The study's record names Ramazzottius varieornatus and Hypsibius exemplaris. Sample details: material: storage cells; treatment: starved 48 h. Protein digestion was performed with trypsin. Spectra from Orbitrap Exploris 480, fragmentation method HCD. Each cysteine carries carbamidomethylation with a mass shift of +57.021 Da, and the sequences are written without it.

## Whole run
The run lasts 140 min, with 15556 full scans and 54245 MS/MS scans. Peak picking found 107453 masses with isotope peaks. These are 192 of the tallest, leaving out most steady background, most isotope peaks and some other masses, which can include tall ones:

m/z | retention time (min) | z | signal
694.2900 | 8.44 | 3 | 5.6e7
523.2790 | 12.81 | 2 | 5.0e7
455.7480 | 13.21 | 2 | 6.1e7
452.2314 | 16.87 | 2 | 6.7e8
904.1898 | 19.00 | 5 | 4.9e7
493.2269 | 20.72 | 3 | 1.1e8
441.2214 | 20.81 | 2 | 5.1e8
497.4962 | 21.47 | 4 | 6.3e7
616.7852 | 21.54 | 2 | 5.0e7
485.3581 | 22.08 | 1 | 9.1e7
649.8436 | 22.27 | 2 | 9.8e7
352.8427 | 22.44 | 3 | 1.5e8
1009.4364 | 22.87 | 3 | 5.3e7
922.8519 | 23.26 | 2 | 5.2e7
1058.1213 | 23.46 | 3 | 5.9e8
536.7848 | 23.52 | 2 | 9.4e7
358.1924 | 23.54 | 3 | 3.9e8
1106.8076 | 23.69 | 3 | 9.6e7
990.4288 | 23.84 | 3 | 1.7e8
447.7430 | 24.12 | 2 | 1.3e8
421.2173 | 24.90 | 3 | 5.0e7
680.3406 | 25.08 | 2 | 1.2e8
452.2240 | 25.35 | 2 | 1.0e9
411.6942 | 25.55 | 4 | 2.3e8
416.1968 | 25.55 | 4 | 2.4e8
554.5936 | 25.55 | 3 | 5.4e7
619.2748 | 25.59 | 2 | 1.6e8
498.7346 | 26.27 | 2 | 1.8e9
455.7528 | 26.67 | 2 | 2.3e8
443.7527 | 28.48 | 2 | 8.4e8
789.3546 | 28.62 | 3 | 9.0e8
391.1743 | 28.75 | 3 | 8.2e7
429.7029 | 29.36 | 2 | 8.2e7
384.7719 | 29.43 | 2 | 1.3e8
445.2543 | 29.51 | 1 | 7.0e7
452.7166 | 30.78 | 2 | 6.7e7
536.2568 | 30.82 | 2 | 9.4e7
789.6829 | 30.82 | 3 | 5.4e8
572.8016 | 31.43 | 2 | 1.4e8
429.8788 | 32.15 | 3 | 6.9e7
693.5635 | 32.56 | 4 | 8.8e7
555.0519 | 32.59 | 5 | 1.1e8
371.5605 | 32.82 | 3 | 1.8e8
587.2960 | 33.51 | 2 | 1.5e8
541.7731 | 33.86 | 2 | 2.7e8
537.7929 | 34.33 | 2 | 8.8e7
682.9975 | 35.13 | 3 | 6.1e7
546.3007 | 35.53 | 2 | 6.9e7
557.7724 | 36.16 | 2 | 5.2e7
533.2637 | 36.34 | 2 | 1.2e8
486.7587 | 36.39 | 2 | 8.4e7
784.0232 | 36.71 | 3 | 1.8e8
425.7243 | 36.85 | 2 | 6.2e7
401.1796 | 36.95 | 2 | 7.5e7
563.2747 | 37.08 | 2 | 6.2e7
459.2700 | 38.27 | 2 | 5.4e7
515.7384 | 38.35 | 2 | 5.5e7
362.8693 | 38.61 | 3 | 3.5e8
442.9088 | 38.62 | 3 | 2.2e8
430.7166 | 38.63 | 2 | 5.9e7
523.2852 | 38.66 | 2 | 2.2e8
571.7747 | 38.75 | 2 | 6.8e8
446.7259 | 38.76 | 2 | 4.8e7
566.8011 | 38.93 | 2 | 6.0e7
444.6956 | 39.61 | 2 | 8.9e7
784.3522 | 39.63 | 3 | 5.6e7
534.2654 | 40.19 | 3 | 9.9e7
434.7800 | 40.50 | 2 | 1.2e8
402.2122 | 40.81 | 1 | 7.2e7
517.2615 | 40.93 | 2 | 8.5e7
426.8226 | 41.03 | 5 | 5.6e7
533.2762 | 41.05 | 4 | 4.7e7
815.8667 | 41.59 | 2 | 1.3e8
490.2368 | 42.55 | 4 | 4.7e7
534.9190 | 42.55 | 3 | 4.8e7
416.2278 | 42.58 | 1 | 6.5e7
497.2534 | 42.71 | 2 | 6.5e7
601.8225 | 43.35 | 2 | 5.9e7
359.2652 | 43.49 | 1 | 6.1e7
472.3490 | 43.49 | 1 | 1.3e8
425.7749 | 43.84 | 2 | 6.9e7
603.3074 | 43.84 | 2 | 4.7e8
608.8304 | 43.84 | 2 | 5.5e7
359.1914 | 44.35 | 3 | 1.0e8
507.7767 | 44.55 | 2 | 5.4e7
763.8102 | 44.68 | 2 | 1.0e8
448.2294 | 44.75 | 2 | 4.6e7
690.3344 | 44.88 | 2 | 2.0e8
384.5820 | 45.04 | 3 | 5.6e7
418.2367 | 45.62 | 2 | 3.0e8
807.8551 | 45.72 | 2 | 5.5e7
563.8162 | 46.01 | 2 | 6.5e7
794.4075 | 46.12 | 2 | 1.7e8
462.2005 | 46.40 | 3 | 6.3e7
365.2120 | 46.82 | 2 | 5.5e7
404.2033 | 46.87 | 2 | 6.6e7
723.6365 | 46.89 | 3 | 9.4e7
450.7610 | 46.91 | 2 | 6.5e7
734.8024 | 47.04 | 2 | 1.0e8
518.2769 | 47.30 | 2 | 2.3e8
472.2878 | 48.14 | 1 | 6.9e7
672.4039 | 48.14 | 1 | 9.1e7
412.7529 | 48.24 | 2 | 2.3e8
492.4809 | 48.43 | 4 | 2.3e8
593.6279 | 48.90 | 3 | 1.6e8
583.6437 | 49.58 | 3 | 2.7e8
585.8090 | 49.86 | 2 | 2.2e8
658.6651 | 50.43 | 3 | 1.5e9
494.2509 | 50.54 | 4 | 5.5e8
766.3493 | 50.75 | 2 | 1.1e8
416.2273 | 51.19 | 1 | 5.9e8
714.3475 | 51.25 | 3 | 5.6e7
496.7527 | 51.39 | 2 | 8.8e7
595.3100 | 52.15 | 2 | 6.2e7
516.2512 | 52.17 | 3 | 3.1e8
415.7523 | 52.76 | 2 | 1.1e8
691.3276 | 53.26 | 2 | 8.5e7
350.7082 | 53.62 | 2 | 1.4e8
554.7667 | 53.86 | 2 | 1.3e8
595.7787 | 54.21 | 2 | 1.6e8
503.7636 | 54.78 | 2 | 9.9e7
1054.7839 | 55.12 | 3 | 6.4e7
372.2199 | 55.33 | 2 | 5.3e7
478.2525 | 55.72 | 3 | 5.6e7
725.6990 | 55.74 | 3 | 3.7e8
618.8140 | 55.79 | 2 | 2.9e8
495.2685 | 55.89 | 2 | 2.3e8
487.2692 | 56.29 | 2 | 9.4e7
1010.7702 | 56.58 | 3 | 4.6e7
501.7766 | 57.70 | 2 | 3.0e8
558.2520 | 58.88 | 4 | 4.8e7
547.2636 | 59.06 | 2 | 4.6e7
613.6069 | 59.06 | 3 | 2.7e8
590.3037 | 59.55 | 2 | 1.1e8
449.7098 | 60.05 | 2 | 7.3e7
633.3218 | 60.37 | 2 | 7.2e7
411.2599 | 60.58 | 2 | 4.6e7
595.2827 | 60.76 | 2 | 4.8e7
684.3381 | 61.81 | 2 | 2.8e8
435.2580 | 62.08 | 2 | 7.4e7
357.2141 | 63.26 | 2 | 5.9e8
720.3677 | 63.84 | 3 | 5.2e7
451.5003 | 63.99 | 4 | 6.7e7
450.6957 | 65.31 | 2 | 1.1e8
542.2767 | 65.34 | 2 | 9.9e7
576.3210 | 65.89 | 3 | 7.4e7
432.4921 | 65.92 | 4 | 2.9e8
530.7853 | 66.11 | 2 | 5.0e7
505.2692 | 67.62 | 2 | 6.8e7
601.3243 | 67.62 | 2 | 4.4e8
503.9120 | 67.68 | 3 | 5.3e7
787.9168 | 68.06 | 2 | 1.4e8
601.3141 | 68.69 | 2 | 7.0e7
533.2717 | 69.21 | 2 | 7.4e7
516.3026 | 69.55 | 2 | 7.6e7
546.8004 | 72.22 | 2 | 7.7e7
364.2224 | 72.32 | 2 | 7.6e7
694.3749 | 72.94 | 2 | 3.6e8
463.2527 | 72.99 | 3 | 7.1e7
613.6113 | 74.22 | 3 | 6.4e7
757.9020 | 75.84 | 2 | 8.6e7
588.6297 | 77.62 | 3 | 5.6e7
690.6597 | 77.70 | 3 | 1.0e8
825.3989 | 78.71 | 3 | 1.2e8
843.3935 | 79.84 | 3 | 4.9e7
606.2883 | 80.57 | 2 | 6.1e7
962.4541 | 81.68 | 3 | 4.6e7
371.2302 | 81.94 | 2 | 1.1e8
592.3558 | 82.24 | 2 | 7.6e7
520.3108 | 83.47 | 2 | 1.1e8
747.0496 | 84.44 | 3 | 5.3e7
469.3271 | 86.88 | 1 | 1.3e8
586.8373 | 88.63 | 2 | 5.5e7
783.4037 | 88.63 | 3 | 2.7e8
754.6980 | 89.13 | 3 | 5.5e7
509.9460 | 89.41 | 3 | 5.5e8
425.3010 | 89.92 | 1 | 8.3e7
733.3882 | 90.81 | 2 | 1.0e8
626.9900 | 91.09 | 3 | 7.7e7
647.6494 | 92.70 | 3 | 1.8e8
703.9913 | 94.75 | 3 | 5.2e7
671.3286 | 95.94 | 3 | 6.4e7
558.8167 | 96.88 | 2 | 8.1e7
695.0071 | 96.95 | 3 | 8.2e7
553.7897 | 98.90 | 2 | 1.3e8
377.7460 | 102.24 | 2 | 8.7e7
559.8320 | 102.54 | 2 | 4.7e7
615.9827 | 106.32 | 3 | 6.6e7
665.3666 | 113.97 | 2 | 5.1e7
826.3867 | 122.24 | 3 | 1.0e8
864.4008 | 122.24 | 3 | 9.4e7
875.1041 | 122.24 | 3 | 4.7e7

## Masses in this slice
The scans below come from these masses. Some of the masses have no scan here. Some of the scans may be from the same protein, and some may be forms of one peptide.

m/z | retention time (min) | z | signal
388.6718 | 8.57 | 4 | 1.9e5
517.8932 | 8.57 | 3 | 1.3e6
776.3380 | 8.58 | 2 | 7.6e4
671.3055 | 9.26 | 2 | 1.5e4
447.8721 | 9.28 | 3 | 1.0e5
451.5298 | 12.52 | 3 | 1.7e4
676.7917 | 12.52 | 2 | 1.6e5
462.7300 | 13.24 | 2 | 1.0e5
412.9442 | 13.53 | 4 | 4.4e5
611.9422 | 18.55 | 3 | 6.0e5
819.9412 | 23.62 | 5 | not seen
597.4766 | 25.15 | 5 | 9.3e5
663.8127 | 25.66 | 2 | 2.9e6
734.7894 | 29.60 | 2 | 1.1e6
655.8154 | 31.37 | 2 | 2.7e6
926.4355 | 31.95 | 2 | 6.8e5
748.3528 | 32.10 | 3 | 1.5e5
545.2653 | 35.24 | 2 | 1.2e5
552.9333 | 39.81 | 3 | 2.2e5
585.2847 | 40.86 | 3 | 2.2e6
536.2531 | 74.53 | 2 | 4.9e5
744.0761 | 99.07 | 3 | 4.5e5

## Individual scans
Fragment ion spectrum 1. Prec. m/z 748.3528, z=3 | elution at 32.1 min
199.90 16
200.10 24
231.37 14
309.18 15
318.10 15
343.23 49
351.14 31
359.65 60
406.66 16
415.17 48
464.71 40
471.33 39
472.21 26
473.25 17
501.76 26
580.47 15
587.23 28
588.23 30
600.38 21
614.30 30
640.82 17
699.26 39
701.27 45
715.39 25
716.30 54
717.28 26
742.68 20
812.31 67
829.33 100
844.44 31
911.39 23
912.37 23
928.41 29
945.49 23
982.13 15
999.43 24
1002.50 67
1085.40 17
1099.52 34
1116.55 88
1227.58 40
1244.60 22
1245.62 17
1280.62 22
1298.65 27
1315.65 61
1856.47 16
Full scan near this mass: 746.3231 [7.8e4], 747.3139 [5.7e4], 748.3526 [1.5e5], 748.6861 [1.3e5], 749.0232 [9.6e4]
Best candidate: (ac)-ADKDDNQVAQNGTEDEKPVK
Confidence in the match: secure, 99%
Marked peaks: 343.23 y3 +PVK | 471.33 y4 +K | 600.38 y5 +E | 715.39 y6 +D | 844.44 y7 +E | 945.49 y8 +T | 473.25 y8 2+ | 1002.50 y9 +G | 501.76 y9 2+ | 1116.55 y10 +N | 1244.60 y11 +Q | 1315.65 y12 +A | 472.21 b4 | 587.23 b5 +D | 701.27 b6 +N | 351.14 b6 2+ | 829.33 b7 +Q | 415.17 b7 2+ | 928.41 b8 +V | 464.71 b8 2+ | 999.43 b9 +A | 1099.52 y10-NH3 | 1227.58 y11-NH3 | 614.30 y11-NH3 2+ | 1298.65 y12-NH3 | 812.31 b7-NH3 | 406.66 b7-NH3 2+ | 911.39 b8-NH3 | 742.68 precursor-NH3 3+ | 200.10 AQ internal

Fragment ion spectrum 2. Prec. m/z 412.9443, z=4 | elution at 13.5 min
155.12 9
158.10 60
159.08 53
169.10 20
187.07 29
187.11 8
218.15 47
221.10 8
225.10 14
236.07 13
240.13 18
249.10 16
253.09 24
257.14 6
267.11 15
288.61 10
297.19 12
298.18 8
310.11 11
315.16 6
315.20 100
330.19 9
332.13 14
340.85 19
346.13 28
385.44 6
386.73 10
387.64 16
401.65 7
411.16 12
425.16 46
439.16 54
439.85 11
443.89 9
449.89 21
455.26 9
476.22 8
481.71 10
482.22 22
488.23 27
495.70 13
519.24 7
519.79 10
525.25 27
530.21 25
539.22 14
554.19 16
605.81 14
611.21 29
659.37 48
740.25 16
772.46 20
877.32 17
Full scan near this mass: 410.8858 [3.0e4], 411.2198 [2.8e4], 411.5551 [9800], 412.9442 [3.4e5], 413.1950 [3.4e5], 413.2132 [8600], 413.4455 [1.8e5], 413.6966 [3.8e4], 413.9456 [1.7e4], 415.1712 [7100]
Best candidate: GEDHGDEHLSEKPAK
Confidence in the match: secure, 99%
Marked peaks: 218.15 y2 +AK | 315.20 y3 +P | 158.10 y3 2+ | 659.37 y6 +SEK | 330.19 y6 2+ | 772.46 y7 +L | 386.73 y7 2+ | 455.26 y8 2+ +H | 519.79 y9 2+ +E | 605.81 y11 2+ +GD | 449.89 y12 3+ +H | 488.23 y13 3+ +D | 187.07 b2 +GE | 439.16 b4 +DH | 611.21 b6 +GD | 740.25 b7 +E | 877.32 b8 +H | 495.70 b9 2+ +L | 539.22 b10 2+ +S | 297.19 y3-H2O | 298.18 y3-NH3 | 530.21 b10-H2O 2+ | 159.08 a2 | 411.16 a4 | 169.10 PA internal | 225.10 DH-CO internal | 249.10 EH-H2O internal | 253.09 DH internal | 267.11 EH internal | 310.11 DHG internal

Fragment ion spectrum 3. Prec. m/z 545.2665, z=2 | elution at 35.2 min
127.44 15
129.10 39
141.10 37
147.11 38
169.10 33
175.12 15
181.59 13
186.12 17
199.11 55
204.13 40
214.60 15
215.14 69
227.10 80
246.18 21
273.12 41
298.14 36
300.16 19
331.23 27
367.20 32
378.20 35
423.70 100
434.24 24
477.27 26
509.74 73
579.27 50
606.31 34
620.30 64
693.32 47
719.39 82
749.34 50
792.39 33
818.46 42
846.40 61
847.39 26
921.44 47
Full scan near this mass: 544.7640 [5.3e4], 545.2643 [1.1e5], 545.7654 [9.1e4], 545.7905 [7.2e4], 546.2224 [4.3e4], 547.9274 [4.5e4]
Best candidate: unknown
A peptide near this m/z would explain some peaks: SGQVLEVSGSK (2+), giving 147.11 y1 | 273.12 b3 | 378.20 y4 | 477.27 y5 | 606.31 y6 | 719.39 y7 | 818.46 y8

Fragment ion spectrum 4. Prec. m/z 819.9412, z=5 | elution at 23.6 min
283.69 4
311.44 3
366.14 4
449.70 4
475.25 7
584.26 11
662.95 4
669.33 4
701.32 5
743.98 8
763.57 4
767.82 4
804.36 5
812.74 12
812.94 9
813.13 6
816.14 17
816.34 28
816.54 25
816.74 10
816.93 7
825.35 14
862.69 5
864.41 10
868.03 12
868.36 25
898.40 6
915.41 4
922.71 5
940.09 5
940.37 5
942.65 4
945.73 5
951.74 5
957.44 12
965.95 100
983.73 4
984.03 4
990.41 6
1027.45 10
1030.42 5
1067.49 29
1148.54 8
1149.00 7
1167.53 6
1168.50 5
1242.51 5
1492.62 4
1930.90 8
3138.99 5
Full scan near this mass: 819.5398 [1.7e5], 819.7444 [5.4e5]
Best candidate: SSKPDRDEDHPTSPGHDQN(deam)EQDEYSNTEDNGHSGPSK via the M+1 peak
Confidence in the match: uncertain, 45%
Close rivals: SSKPDRDEDHPTSPGHDQ(deam)NEQDEYSNTEDNGHSGPSK via the M+1 peak (outside chance, 15%); SSKPDRDEDHPTSPGHDQNEQ(deam)DEYSNTEDNGHSGPSK via the M+1 peak (outside chance, 15%); SSKPDRDEDHPTSPGHDQNEQDEYSN(deam)TEDNGHSGPSK via the M+1 peak (outside chance, 10%)
Marked peaks, assuming the first: 475.25 y5 | 669.33 y7 +GH | 898.40 y9 +DN | 449.70 y9 2+ | 1027.45 y10 +E | 1242.51 y12 +NT | 1492.62 y14 +YS | 915.41 b8 | 1167.53 b10 +DH | 584.26 b10 2+ | 662.95 b18 3+ | 825.35 b22 3+ | 868.36 b23 3+ +E | 922.71 b24 3+ +Y | 951.74 b25 3+ +S | 816.14 precursor-H2O 5+ | 816.34 precursor-NH3 5+ | 816.54 precursor-NH3 5+ M+1 | 816.74 precursor-NH3 5+ M+2

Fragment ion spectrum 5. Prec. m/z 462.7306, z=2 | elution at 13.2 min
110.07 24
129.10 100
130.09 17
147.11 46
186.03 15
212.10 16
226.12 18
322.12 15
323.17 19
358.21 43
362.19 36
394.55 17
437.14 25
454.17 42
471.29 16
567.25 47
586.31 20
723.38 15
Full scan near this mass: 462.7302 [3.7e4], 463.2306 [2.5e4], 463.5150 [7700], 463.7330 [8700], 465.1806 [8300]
Best candidate: SNHDLPNK
Confidence in the match: secure, 99%
Marked peaks: 147.11 y1 +K | 358.21 y3 +PN | 471.29 y4 +L | 586.31 y5 +D | 723.38 y6 +H | 362.19 y6 2+ | 454.17 b4 | 567.25 b5 +L | 129.10 y1-H2O | 130.09 y1-NH3 | 322.12 b3-NH3 | 437.14 b4-NH3 | 212.10 PN internal | 110.07 immonium H

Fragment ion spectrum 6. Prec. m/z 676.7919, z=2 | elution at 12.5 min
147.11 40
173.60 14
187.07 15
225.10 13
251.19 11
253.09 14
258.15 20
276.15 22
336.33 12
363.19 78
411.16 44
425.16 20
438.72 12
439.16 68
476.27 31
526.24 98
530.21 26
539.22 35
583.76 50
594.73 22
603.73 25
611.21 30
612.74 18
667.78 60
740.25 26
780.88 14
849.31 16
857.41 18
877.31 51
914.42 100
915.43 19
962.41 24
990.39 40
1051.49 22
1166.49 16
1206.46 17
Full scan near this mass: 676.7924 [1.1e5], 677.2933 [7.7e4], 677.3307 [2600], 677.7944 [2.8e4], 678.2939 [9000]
Compared with scan 2, this peptide measures about 296.18 Da lighter. Shared peaks include scan 2's b2, b4, b6, b7, b8 and b10 2+. Shifted by that mass: that scan's y6 to 363.19 (y3 here), y7 to 476.27 (y4 here).
Best candidate: GEDHGDEHLSEK
Confidence in the match: secure, 99%
Marked peaks: 147.11 y1 +K | 276.15 y2 +E | 363.19 y3 +S | 476.27 y4 +L | 857.41 y7 +DEH | 914.42 y8 +G | 1051.49 y9 +H | 526.24 y9 2+ | 1166.49 y10 +D | 583.76 y10 2+ | 187.07 b2 +GE | 439.16 b4 +DH | 611.21 b6 +GD | 740.25 b7 +E | 877.31 b8 +H | 990.39 b9 +L | 539.22 b10 2+ +S | 1206.46 b11 +E | 603.73 b11 2+ | 258.15 y2-H2O | 530.21 b10-H2O 2+ | 594.73 b11-H2O 2+ | 411.16 a4 | 849.31 a8 | 667.78 precursor-H2O 2+ | 225.10 DH-CO internal | 253.09 DH internal

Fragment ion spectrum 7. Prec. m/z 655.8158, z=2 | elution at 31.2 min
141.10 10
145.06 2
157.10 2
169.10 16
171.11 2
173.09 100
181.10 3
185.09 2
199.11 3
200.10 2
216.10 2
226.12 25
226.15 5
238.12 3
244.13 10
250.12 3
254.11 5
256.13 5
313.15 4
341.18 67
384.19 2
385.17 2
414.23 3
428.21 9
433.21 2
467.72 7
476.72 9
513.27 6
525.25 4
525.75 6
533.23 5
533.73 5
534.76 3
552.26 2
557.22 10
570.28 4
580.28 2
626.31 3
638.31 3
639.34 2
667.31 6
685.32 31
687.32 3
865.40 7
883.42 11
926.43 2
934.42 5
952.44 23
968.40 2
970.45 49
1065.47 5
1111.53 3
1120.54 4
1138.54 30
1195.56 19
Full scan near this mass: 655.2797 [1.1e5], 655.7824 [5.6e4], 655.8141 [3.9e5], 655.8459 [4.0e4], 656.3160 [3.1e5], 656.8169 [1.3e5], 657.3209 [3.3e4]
Best candidate: KPTADGDPTSPAGP
Confidence in the match: secure, 99%
Marked peaks: 173.09 y2 +GP | 244.13 y3 +A | 341.18 y4 +P | 428.21 y5 +S | 626.31 y7 +PT | 226.15 b2 +KP | 513.27 b5 +TAD | 570.28 b6 +G | 685.32 b7 +D | 883.42 b9 +PT | 970.45 b10 +S | 1138.54 b12 +PA | 1195.56 b13 +G | 226.12 y3-H2O | 667.31 b7-H2O | 865.40 b9-H2O | 433.21 b9-H2O 2+ | 952.44 b10-H2O | 476.72 b10-H2O 2+ | 525.25 b11-H2O 2+ | 1120.54 b12-H2O | 141.10 PA-CO internal | 157.10 SP-CO internal | 169.10 PA internal | 171.11 PT-CO internal | 181.10 PT-H2O internal | 185.09 SP internal | 199.11 PT internal | 238.12 SPA-H2O internal | 256.13 SPA internal | 313.15 SPAG internal | 385.17 PTAD internal | 557.22 PTADGD internal

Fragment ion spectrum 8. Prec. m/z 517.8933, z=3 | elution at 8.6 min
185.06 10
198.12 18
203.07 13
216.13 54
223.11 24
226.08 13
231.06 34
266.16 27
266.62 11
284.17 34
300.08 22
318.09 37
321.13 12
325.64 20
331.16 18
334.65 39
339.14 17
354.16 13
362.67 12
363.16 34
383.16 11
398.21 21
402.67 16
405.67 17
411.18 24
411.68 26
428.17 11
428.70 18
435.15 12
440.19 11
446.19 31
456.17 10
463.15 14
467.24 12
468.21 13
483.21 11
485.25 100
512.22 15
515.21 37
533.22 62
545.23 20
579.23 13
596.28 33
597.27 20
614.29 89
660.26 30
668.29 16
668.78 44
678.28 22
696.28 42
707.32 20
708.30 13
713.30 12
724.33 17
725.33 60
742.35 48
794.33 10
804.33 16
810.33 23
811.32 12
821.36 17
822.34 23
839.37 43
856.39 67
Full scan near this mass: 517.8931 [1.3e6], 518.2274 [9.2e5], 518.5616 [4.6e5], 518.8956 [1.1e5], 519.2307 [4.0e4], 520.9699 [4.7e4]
Best candidate: SKDDSYNQESNHK
Confidence in the match: secure, 99%
Marked peaks: 284.17 y2 +HK | 398.21 y3 +N | 485.25 y4 +S | 614.29 y5 +E | 742.35 y6 +Q | 856.39 y7 +N | 428.70 y7 2+ | 668.78 y11 2+ | 216.13 b2 +SK | 331.16 b3 +D | 446.19 b4 +D | 533.22 b5 +S | 696.28 b6 +Y | 810.33 b7 +N | 405.67 b7 2+ | 266.16 y2-H2O | 467.24 y4-H2O | 596.28 y5-H2O | 597.27 y5-NH3 | 725.33 y6-NH3 | 362.67 y6-H2O 2+ | 363.16 y6-NH3 2+ | 839.37 y7-NH3 | 545.23 y9-NH3 2+ | 660.26 y11-NH3 2+ | 198.12 b2-H2O | 428.17 b4-H2O | 515.21 b5-H2O | 678.28 b6-H2O | 668.29 a6 | 512.22 precursor-NH3 3+ | 185.06 DS-H2O internal | 203.07 DS internal | 231.06 DD internal | 300.08 DDS-H2O internal | 318.09 DDS internal | 321.13 SNH-H2O internal | 339.14 SNH internal

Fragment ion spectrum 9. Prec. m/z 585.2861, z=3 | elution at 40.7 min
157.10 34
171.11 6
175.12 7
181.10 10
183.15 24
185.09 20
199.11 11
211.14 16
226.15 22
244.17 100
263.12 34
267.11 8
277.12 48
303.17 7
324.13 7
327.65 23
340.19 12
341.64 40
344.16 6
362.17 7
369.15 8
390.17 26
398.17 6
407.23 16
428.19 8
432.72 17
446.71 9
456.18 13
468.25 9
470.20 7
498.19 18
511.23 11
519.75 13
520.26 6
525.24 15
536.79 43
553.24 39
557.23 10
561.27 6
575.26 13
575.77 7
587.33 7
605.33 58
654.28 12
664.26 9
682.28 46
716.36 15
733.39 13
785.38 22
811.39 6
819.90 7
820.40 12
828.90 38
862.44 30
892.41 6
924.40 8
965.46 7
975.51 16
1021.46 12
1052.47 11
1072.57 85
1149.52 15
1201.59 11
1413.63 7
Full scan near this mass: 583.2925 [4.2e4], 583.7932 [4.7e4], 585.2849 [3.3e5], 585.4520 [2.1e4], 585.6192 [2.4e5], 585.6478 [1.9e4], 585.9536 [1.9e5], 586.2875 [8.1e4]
Best candidate: PSSSGHEPLEQPTYPK
Confidence in the match: secure, 99%
Marked peaks: 244.17 y2 +PK | 407.23 y3 +Y | 605.33 y5 +PT | 303.17 y5 2+ | 733.39 y6 +Q | 862.44 y7 +E | 975.51 y8 +L | 1072.57 y9 +P | 536.79 y9 2+ | 785.38 y14 2+ | 828.90 y15 2+ +S | 185.09 b2 +PS | 553.24 b6 | 277.12 b6 2+ | 682.28 b7 +E | 341.64 b7 2+ | 390.17 b8 2+ +P | 892.41 b9 +L | 446.71 b9 2+ | 1021.46 b10 +E | 511.23 b10 2+ | 1149.52 b11 +Q | 575.26 b11 2+ | 226.15 y2-H2O | 716.36 y6-NH3 | 819.90 y15-H2O 2+ | 398.17 b5-H2O | 664.26 b7-H2O | 157.10 a2 | 525.24 a6 | 654.28 a7 | 171.11 PT-CO internal | 181.10 PT-H2O internal | 183.15 PL-CO internal | 199.11 PT internal | 211.14 PL internal | 267.11 HE internal | 324.13 GHE internal | 340.19 EPL internal | 344.16 PTY-H2O internal | 362.17 PTY internal | 369.15 SSGH internal | 468.25 PLEQ internal | 820.40 y15-H2O 2+ M+1

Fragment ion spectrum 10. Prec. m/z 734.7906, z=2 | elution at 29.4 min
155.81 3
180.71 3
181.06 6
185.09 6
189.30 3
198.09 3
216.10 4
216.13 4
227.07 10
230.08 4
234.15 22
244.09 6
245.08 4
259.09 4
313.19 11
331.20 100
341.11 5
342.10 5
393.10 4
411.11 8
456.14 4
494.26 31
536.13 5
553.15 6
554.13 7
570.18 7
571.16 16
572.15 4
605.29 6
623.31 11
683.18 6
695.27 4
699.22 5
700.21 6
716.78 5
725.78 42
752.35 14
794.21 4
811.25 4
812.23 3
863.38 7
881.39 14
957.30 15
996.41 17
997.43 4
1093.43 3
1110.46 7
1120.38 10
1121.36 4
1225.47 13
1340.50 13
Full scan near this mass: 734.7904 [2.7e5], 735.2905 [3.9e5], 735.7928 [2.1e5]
Best candidate: QDDNDEEEYPSK
Confidence in the match: secure, 99%
Marked peaks: 234.15 y2 +SK | 331.20 y3 +P | 494.26 y4 +Y | 623.31 y5 +E | 752.35 y6 +E | 881.39 y7 +E | 996.41 y8 +D | 1110.46 y9 +N | 1225.47 y10 +D | 1340.50 y11 +D | 244.09 b2 +QD | 216.13 y2-H2O | 313.19 y3-H2O | 605.29 y5-H2O | 863.38 y7-H2O | 1093.43 y9-NH3 | 227.07 b2-NH3 | 341.11 b3-H2O | 342.10 b3-NH3 | 456.14 b4-NH3 | 570.18 b5-H2O | 571.16 b5-NH3 | 699.22 b6-H2O | 700.21 b6-NH3 | 957.30 b8-H2O | 1120.38 b9-H2O | 1121.36 b9-NH3 | 216.10 a2 | 725.78 precursor-H2O 2+ | 185.09 PS internal | 230.08 DN internal | 245.08 DE internal | 259.09 EE internal

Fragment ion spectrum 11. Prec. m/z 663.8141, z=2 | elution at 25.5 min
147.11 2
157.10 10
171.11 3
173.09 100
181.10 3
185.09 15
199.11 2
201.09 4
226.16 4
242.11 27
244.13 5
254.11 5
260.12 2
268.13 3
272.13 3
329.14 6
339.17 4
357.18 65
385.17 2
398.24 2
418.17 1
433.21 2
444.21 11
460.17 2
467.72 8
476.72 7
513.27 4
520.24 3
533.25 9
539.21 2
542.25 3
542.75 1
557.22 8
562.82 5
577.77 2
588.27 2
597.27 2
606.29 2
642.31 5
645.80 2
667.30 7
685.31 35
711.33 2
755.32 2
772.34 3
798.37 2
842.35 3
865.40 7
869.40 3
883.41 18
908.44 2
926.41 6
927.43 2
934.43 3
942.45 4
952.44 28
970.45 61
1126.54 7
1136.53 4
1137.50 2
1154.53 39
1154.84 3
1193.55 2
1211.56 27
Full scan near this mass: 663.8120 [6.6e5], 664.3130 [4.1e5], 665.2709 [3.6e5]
Relative to scan 7, the neutral mass is about 16.00 Da heavier. Recurring here: that scan's b2, b5, b7, b9, b10, y2 and y3. Shifted by that mass: scan 7's b12 to 1154.53, b13 to 1211.56, y4 to 357.18, y5 to 444.21, y7 to 642.31.
Best candidate: KPTADGDPTSP(ox)AGP
Confidence in the match: probable, 90%
Marked peaks: 173.09 y2 +GP | 244.13 y3 +A | 357.18 y4 +P(ox) | 444.21 y5 +S | 642.31 y7 +PT | 226.16 b2 +KP | 398.24 b4 +TA | 513.27 b5 +D | 685.31 b7 +GD | 883.41 b9 +PT | 970.45 b10 +S | 542.25 b11 2+ +P(ox) | 1154.53 b12 +A | 577.77 b12 2+ | 1211.56 b13 +G | 339.17 y4-H2O | 667.30 b7-H2O | 865.40 b9-H2O | 433.21 b9-H2O 2+ | 952.44 b10-H2O | 476.72 b10-H2O 2+ | 533.25 b11-H2O 2+ | 1136.53 b12-H2O | 1137.50 b12-NH3 | 1193.55 b13-H2O | 597.27 b13-H2O 2+ | 942.45 a10 | 1126.54 a12 | 157.10 P(ox)A-CO internal | 171.11 PT-CO internal | 181.10 PT-H2O internal | 185.09 P(ox)A internal | 199.11 PT internal | 201.09 SP(ox) internal | 242.11 P(ox)AG internal | 254.11 SP(ox)A-H2O internal | 272.13 SP(ox)A internal | 329.14 SP(ox)AG internal | 385.17 PTAD internal | 557.22 PTADGD internal

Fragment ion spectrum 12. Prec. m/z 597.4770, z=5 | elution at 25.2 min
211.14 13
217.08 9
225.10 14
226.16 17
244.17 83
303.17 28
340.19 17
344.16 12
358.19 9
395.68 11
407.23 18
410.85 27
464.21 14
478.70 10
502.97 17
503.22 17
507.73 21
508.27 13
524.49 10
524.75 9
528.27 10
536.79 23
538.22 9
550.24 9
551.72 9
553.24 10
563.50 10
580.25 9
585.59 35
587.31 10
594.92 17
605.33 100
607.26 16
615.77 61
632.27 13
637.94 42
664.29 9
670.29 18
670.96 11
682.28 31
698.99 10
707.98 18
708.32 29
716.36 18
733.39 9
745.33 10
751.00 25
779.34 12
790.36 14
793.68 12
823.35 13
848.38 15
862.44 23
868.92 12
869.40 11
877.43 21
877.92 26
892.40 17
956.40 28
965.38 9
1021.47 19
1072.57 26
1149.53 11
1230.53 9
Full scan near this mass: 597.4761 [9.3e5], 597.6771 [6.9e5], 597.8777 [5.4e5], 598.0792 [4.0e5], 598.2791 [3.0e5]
Against scan 9, this peptide measures about 1229.51 Da heavier. Recurring here: scan 9's y2, y3, y5, y5 2+, y6, y7, y9 and y9 2+. Shifted by that mass, divided by the ion's charge: that scan's b7 2+ to 956.40 (b18 2+ here).
Best candidate: DTSHHEGSNHKPSSSGHEPLEQPTYPK
Confidence in the match: secure, 99%
Marked peaks: 244.17 y2 +PK | 407.23 y3 +Y | 508.27 y4 +T | 605.33 y5 +P | 303.17 y5 2+ | 733.39 y6 +Q | 862.44 y7 +E | 1072.57 y9 +PL | 536.79 y9 2+ | 877.43 y16 2+ | 217.08 b2 +DT | 965.38 b9 | 551.72 b10 2+ +H | 1230.53 b11 +K | 615.77 b11 2+ | 410.85 b11 3+ | 664.29 b12 2+ +P | 823.35 b16 2+ | 594.92 b17 3+ +H | 956.40 b18 2+ +E | 637.94 b18 3+ | 670.29 b19 3+ +P | 707.98 b20 3+ +L | 751.00 b21 3+ +E | 793.68 b22 3+ +Q | 226.16 y2-H2O | 587.31 y5-H2O | 716.36 y6-NH3 | 358.19 y6-H2O 2+ | 528.27 y9-NH3 2+ | 868.92 y16-NH3 2+ | 607.26 b11-NH3 2+ | 211.14 PL internal | 225.10 SH internal | 340.19 EPL internal | 553.24 PSSSGH internal | 708.32 b20 3+ M+1 | 877.92 y16 2+ M+1

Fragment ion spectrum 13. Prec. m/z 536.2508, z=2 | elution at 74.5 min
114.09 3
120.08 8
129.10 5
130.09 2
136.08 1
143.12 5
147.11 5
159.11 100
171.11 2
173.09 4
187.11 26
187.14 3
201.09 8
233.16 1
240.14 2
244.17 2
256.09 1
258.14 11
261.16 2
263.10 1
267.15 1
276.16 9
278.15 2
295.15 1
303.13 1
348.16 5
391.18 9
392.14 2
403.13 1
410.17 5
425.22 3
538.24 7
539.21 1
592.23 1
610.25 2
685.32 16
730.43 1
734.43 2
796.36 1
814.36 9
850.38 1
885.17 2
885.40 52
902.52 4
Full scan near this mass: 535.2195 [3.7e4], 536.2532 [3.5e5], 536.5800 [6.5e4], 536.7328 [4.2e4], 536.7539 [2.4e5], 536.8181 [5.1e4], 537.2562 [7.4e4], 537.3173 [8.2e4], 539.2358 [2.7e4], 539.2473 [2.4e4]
Best candidate: SVAEFFDEK
Confidence in the match: probable, 90%
Marked peaks: 147.11 y1 +K | 276.16 y2 +E | 391.18 y3 +D | 685.32 y5 +FF | 814.36 y6 +E | 885.40 y7 +A | 187.11 b2 +SV | 258.14 b3 +A | 796.36 b7 | 129.10 y1-H2O | 130.09 y1-NH3 | 240.14 b3-H2O | 159.11 a2 | 143.12 VA-CO internal | 171.11 VA internal | 173.09 AE-CO internal | 201.09 AE internal | 263.10 FD internal | 267.15 FF-CO internal | 295.15 FF internal | 348.16 AEF internal | 392.14 FDE internal | 410.17 FFD internal | 539.21 EFFD internal | 120.08 immonium F

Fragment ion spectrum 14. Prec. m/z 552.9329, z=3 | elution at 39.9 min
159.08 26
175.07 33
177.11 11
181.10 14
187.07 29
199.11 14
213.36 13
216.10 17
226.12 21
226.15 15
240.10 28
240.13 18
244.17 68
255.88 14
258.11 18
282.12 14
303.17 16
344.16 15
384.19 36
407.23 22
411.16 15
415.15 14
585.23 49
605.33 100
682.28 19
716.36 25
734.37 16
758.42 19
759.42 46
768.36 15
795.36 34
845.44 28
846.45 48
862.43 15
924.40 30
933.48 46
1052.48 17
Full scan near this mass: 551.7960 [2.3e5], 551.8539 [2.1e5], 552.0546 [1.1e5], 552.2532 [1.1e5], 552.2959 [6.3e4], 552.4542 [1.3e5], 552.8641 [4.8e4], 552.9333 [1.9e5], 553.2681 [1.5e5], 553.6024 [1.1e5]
Against scan 9, this peptide measures about 97.06 Da lighter. The peaks in common include that scan's y2, y3, y5, y5 2+ and y7. Moved by the same mass: that scan's b7 to 585.23 (b6 here), b9 to 795.36 (b8 here), b10 to 924.40 (b9 here), b11 to 1052.48 (b10 here).
Best candidate: SSSGHEPLEQPTYPK
Confidence in the match: secure, 99%
Marked peaks: 244.17 y2 +PK | 407.23 y3 +Y | 605.33 y5 +PT | 303.17 y5 2+ | 862.43 y7 +EQ | 175.07 b2 +SS | 585.23 b6 | 682.28 b7 +P | 795.36 b8 +L | 924.40 b9 +E | 1052.48 b10 +Q | 716.36 y6-NH3 | 181.10 PT-H2O internal | 199.11 PT internal | 226.12 QP internal | 240.10 EQ-H2O internal | 258.11 EQ internal | 282.12 SGH internal | 411.16 SGHE internal

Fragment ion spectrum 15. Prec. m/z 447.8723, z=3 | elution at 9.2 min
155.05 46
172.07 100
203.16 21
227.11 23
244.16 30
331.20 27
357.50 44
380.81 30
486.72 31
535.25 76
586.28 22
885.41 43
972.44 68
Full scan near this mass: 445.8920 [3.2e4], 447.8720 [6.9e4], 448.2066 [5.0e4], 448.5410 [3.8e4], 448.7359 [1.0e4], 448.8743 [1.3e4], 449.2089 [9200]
Best candidate: GNTPSSSNHESPK
Confidence in the match: secure, 99%
Marked peaks: 244.16 y2 +PK | 331.20 y3 +S | 885.41 y8 | 972.44 y9 +S | 486.72 y9 2+ | 535.25 y10 2+ +P | 172.07 b2 +GN | 155.05 b2-NH3

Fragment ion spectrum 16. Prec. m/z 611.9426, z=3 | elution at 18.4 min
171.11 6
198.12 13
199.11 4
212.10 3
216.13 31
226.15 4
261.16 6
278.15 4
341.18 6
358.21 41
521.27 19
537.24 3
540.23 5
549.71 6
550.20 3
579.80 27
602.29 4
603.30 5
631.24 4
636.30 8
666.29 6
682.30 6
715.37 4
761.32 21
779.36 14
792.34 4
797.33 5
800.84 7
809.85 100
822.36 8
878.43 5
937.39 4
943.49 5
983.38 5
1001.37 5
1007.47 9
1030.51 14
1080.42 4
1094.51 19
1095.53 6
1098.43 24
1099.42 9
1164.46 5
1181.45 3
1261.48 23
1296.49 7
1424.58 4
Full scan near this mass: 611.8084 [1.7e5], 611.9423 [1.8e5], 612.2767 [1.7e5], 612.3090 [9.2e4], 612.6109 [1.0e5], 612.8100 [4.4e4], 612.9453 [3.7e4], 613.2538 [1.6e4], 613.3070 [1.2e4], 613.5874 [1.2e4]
Best candidate: SKPPKDEDDGEDYPNK
Confidence in the match: secure, 99%
Marked peaks: 261.16 y2 +NK | 358.21 y3 +P | 521.27 y4 +Y | 636.30 y5 +D | 822.36 y7 +GE | 937.39 y8 +D | 1181.45 y10 +ED | 1296.49 y11 +D | 1424.58 y12 +K | 761.32 y13 2+ +P | 809.85 y14 2+ +P | 540.23 y14 3+ | 216.13 b2 +SK | 341.18 y3-NH3 | 800.84 y14-H2O 2+ | 198.12 b2-H2O | 199.11 b2-NH3 | 212.10 PN internal | 226.15 KP internal | 682.30 PPKDED internal

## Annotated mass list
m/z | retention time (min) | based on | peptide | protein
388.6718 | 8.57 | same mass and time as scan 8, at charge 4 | SKDDSYNQESNHK | Uncharacterized protein (A0A1D1VUF8)
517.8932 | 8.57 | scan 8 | SKDDSYNQESNHK | Uncharacterized protein (A0A1D1VUF8)
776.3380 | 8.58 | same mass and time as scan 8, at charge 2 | SKDDSYNQESNHK | Uncharacterized protein (A0A1D1VUF8)
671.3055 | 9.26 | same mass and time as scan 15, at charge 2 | GNTPSSSNHESPK | Uncharacterized protein (A0A1D1VUF8)
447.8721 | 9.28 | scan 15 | GNTPSSSNHESPK | Uncharacterized protein (A0A1D1VUF8)
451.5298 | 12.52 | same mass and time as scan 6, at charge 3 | GEDHGDEHLSEK | Uncharacterized protein (A0A1D1VUF8)
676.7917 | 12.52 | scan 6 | GEDHGDEHLSEK | Uncharacterized protein (A0A1D1VUF8)
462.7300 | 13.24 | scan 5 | SNHDLPNK | Uncharacterized protein (A0A1D1VUF8)
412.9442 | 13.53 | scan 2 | GEDHGDEHLSEKPAK | Uncharacterized protein (A0A1D1VUF8)
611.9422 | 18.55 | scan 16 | SKPPKDEDDGEDYPNK | Uncharacterized protein (A0A1D1VUF8)
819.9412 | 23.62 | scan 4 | SSKPDRDEDHPTSPGHDQN(deam)EQDEYSNTEDNGHSGPSK via the M+1 peak (uncertain) | Uncharacterized protein (A0A1D1VUF8)
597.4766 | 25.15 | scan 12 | DTSHHEGSNHKPSSSGHEPLEQPTYPK | Uncharacterized protein (A0A1D1VUF8)
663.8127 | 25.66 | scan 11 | KPTADGDPTSP(ox)AGP | Uncharacterized protein (A0A1D1VUF8)
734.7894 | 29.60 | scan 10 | QDDNDEEEYPSK | Uncharacterized protein (A0A1D1VUF8)
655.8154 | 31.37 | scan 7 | KPTADGDPTSPAGP | Uncharacterized protein (A0A1D1VUF8)
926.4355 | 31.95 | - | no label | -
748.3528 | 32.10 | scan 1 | (ac)-ADKDDNQVAQNGTEDEKPVK | Signal peptidase complex subunit 2 (A0A1D1V4K3)
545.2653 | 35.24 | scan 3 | no label | -
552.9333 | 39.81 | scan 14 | SSSGHEPLEQPTYPK | Uncharacterized protein (A0A1D1VUF8)
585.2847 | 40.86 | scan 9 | PSSSGHEPLEQPTYPK | Uncharacterized protein (A0A1D1VUF8)
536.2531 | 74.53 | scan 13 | SVAEFFDEK | Signal peptidase complex subunit 2 (A0A1D1V4K3)
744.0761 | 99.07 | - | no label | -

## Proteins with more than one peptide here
- Scans 1 and 13: 2 peptides of Signal peptidase complex subunit 2 (RvY_08095-1, A0A1D1V4K3). These scans cover residues 2-21 and 161-169 of its 194 residues.
- Scans 2, 4, 5, 6, 7, 8, 9, 10, 11, 12, 14, 15 and 16: 12 peptides of Uncharacterized protein (RvY_14833-1, A0A1D1VUF8). These scans cover residues 1017-1053, 1065-1072, 1091-1103, 1109-1120, 1140-1154, 1232-1247, 1276-1302, 1368-1380 and 1477-1490 of its 1490 residues.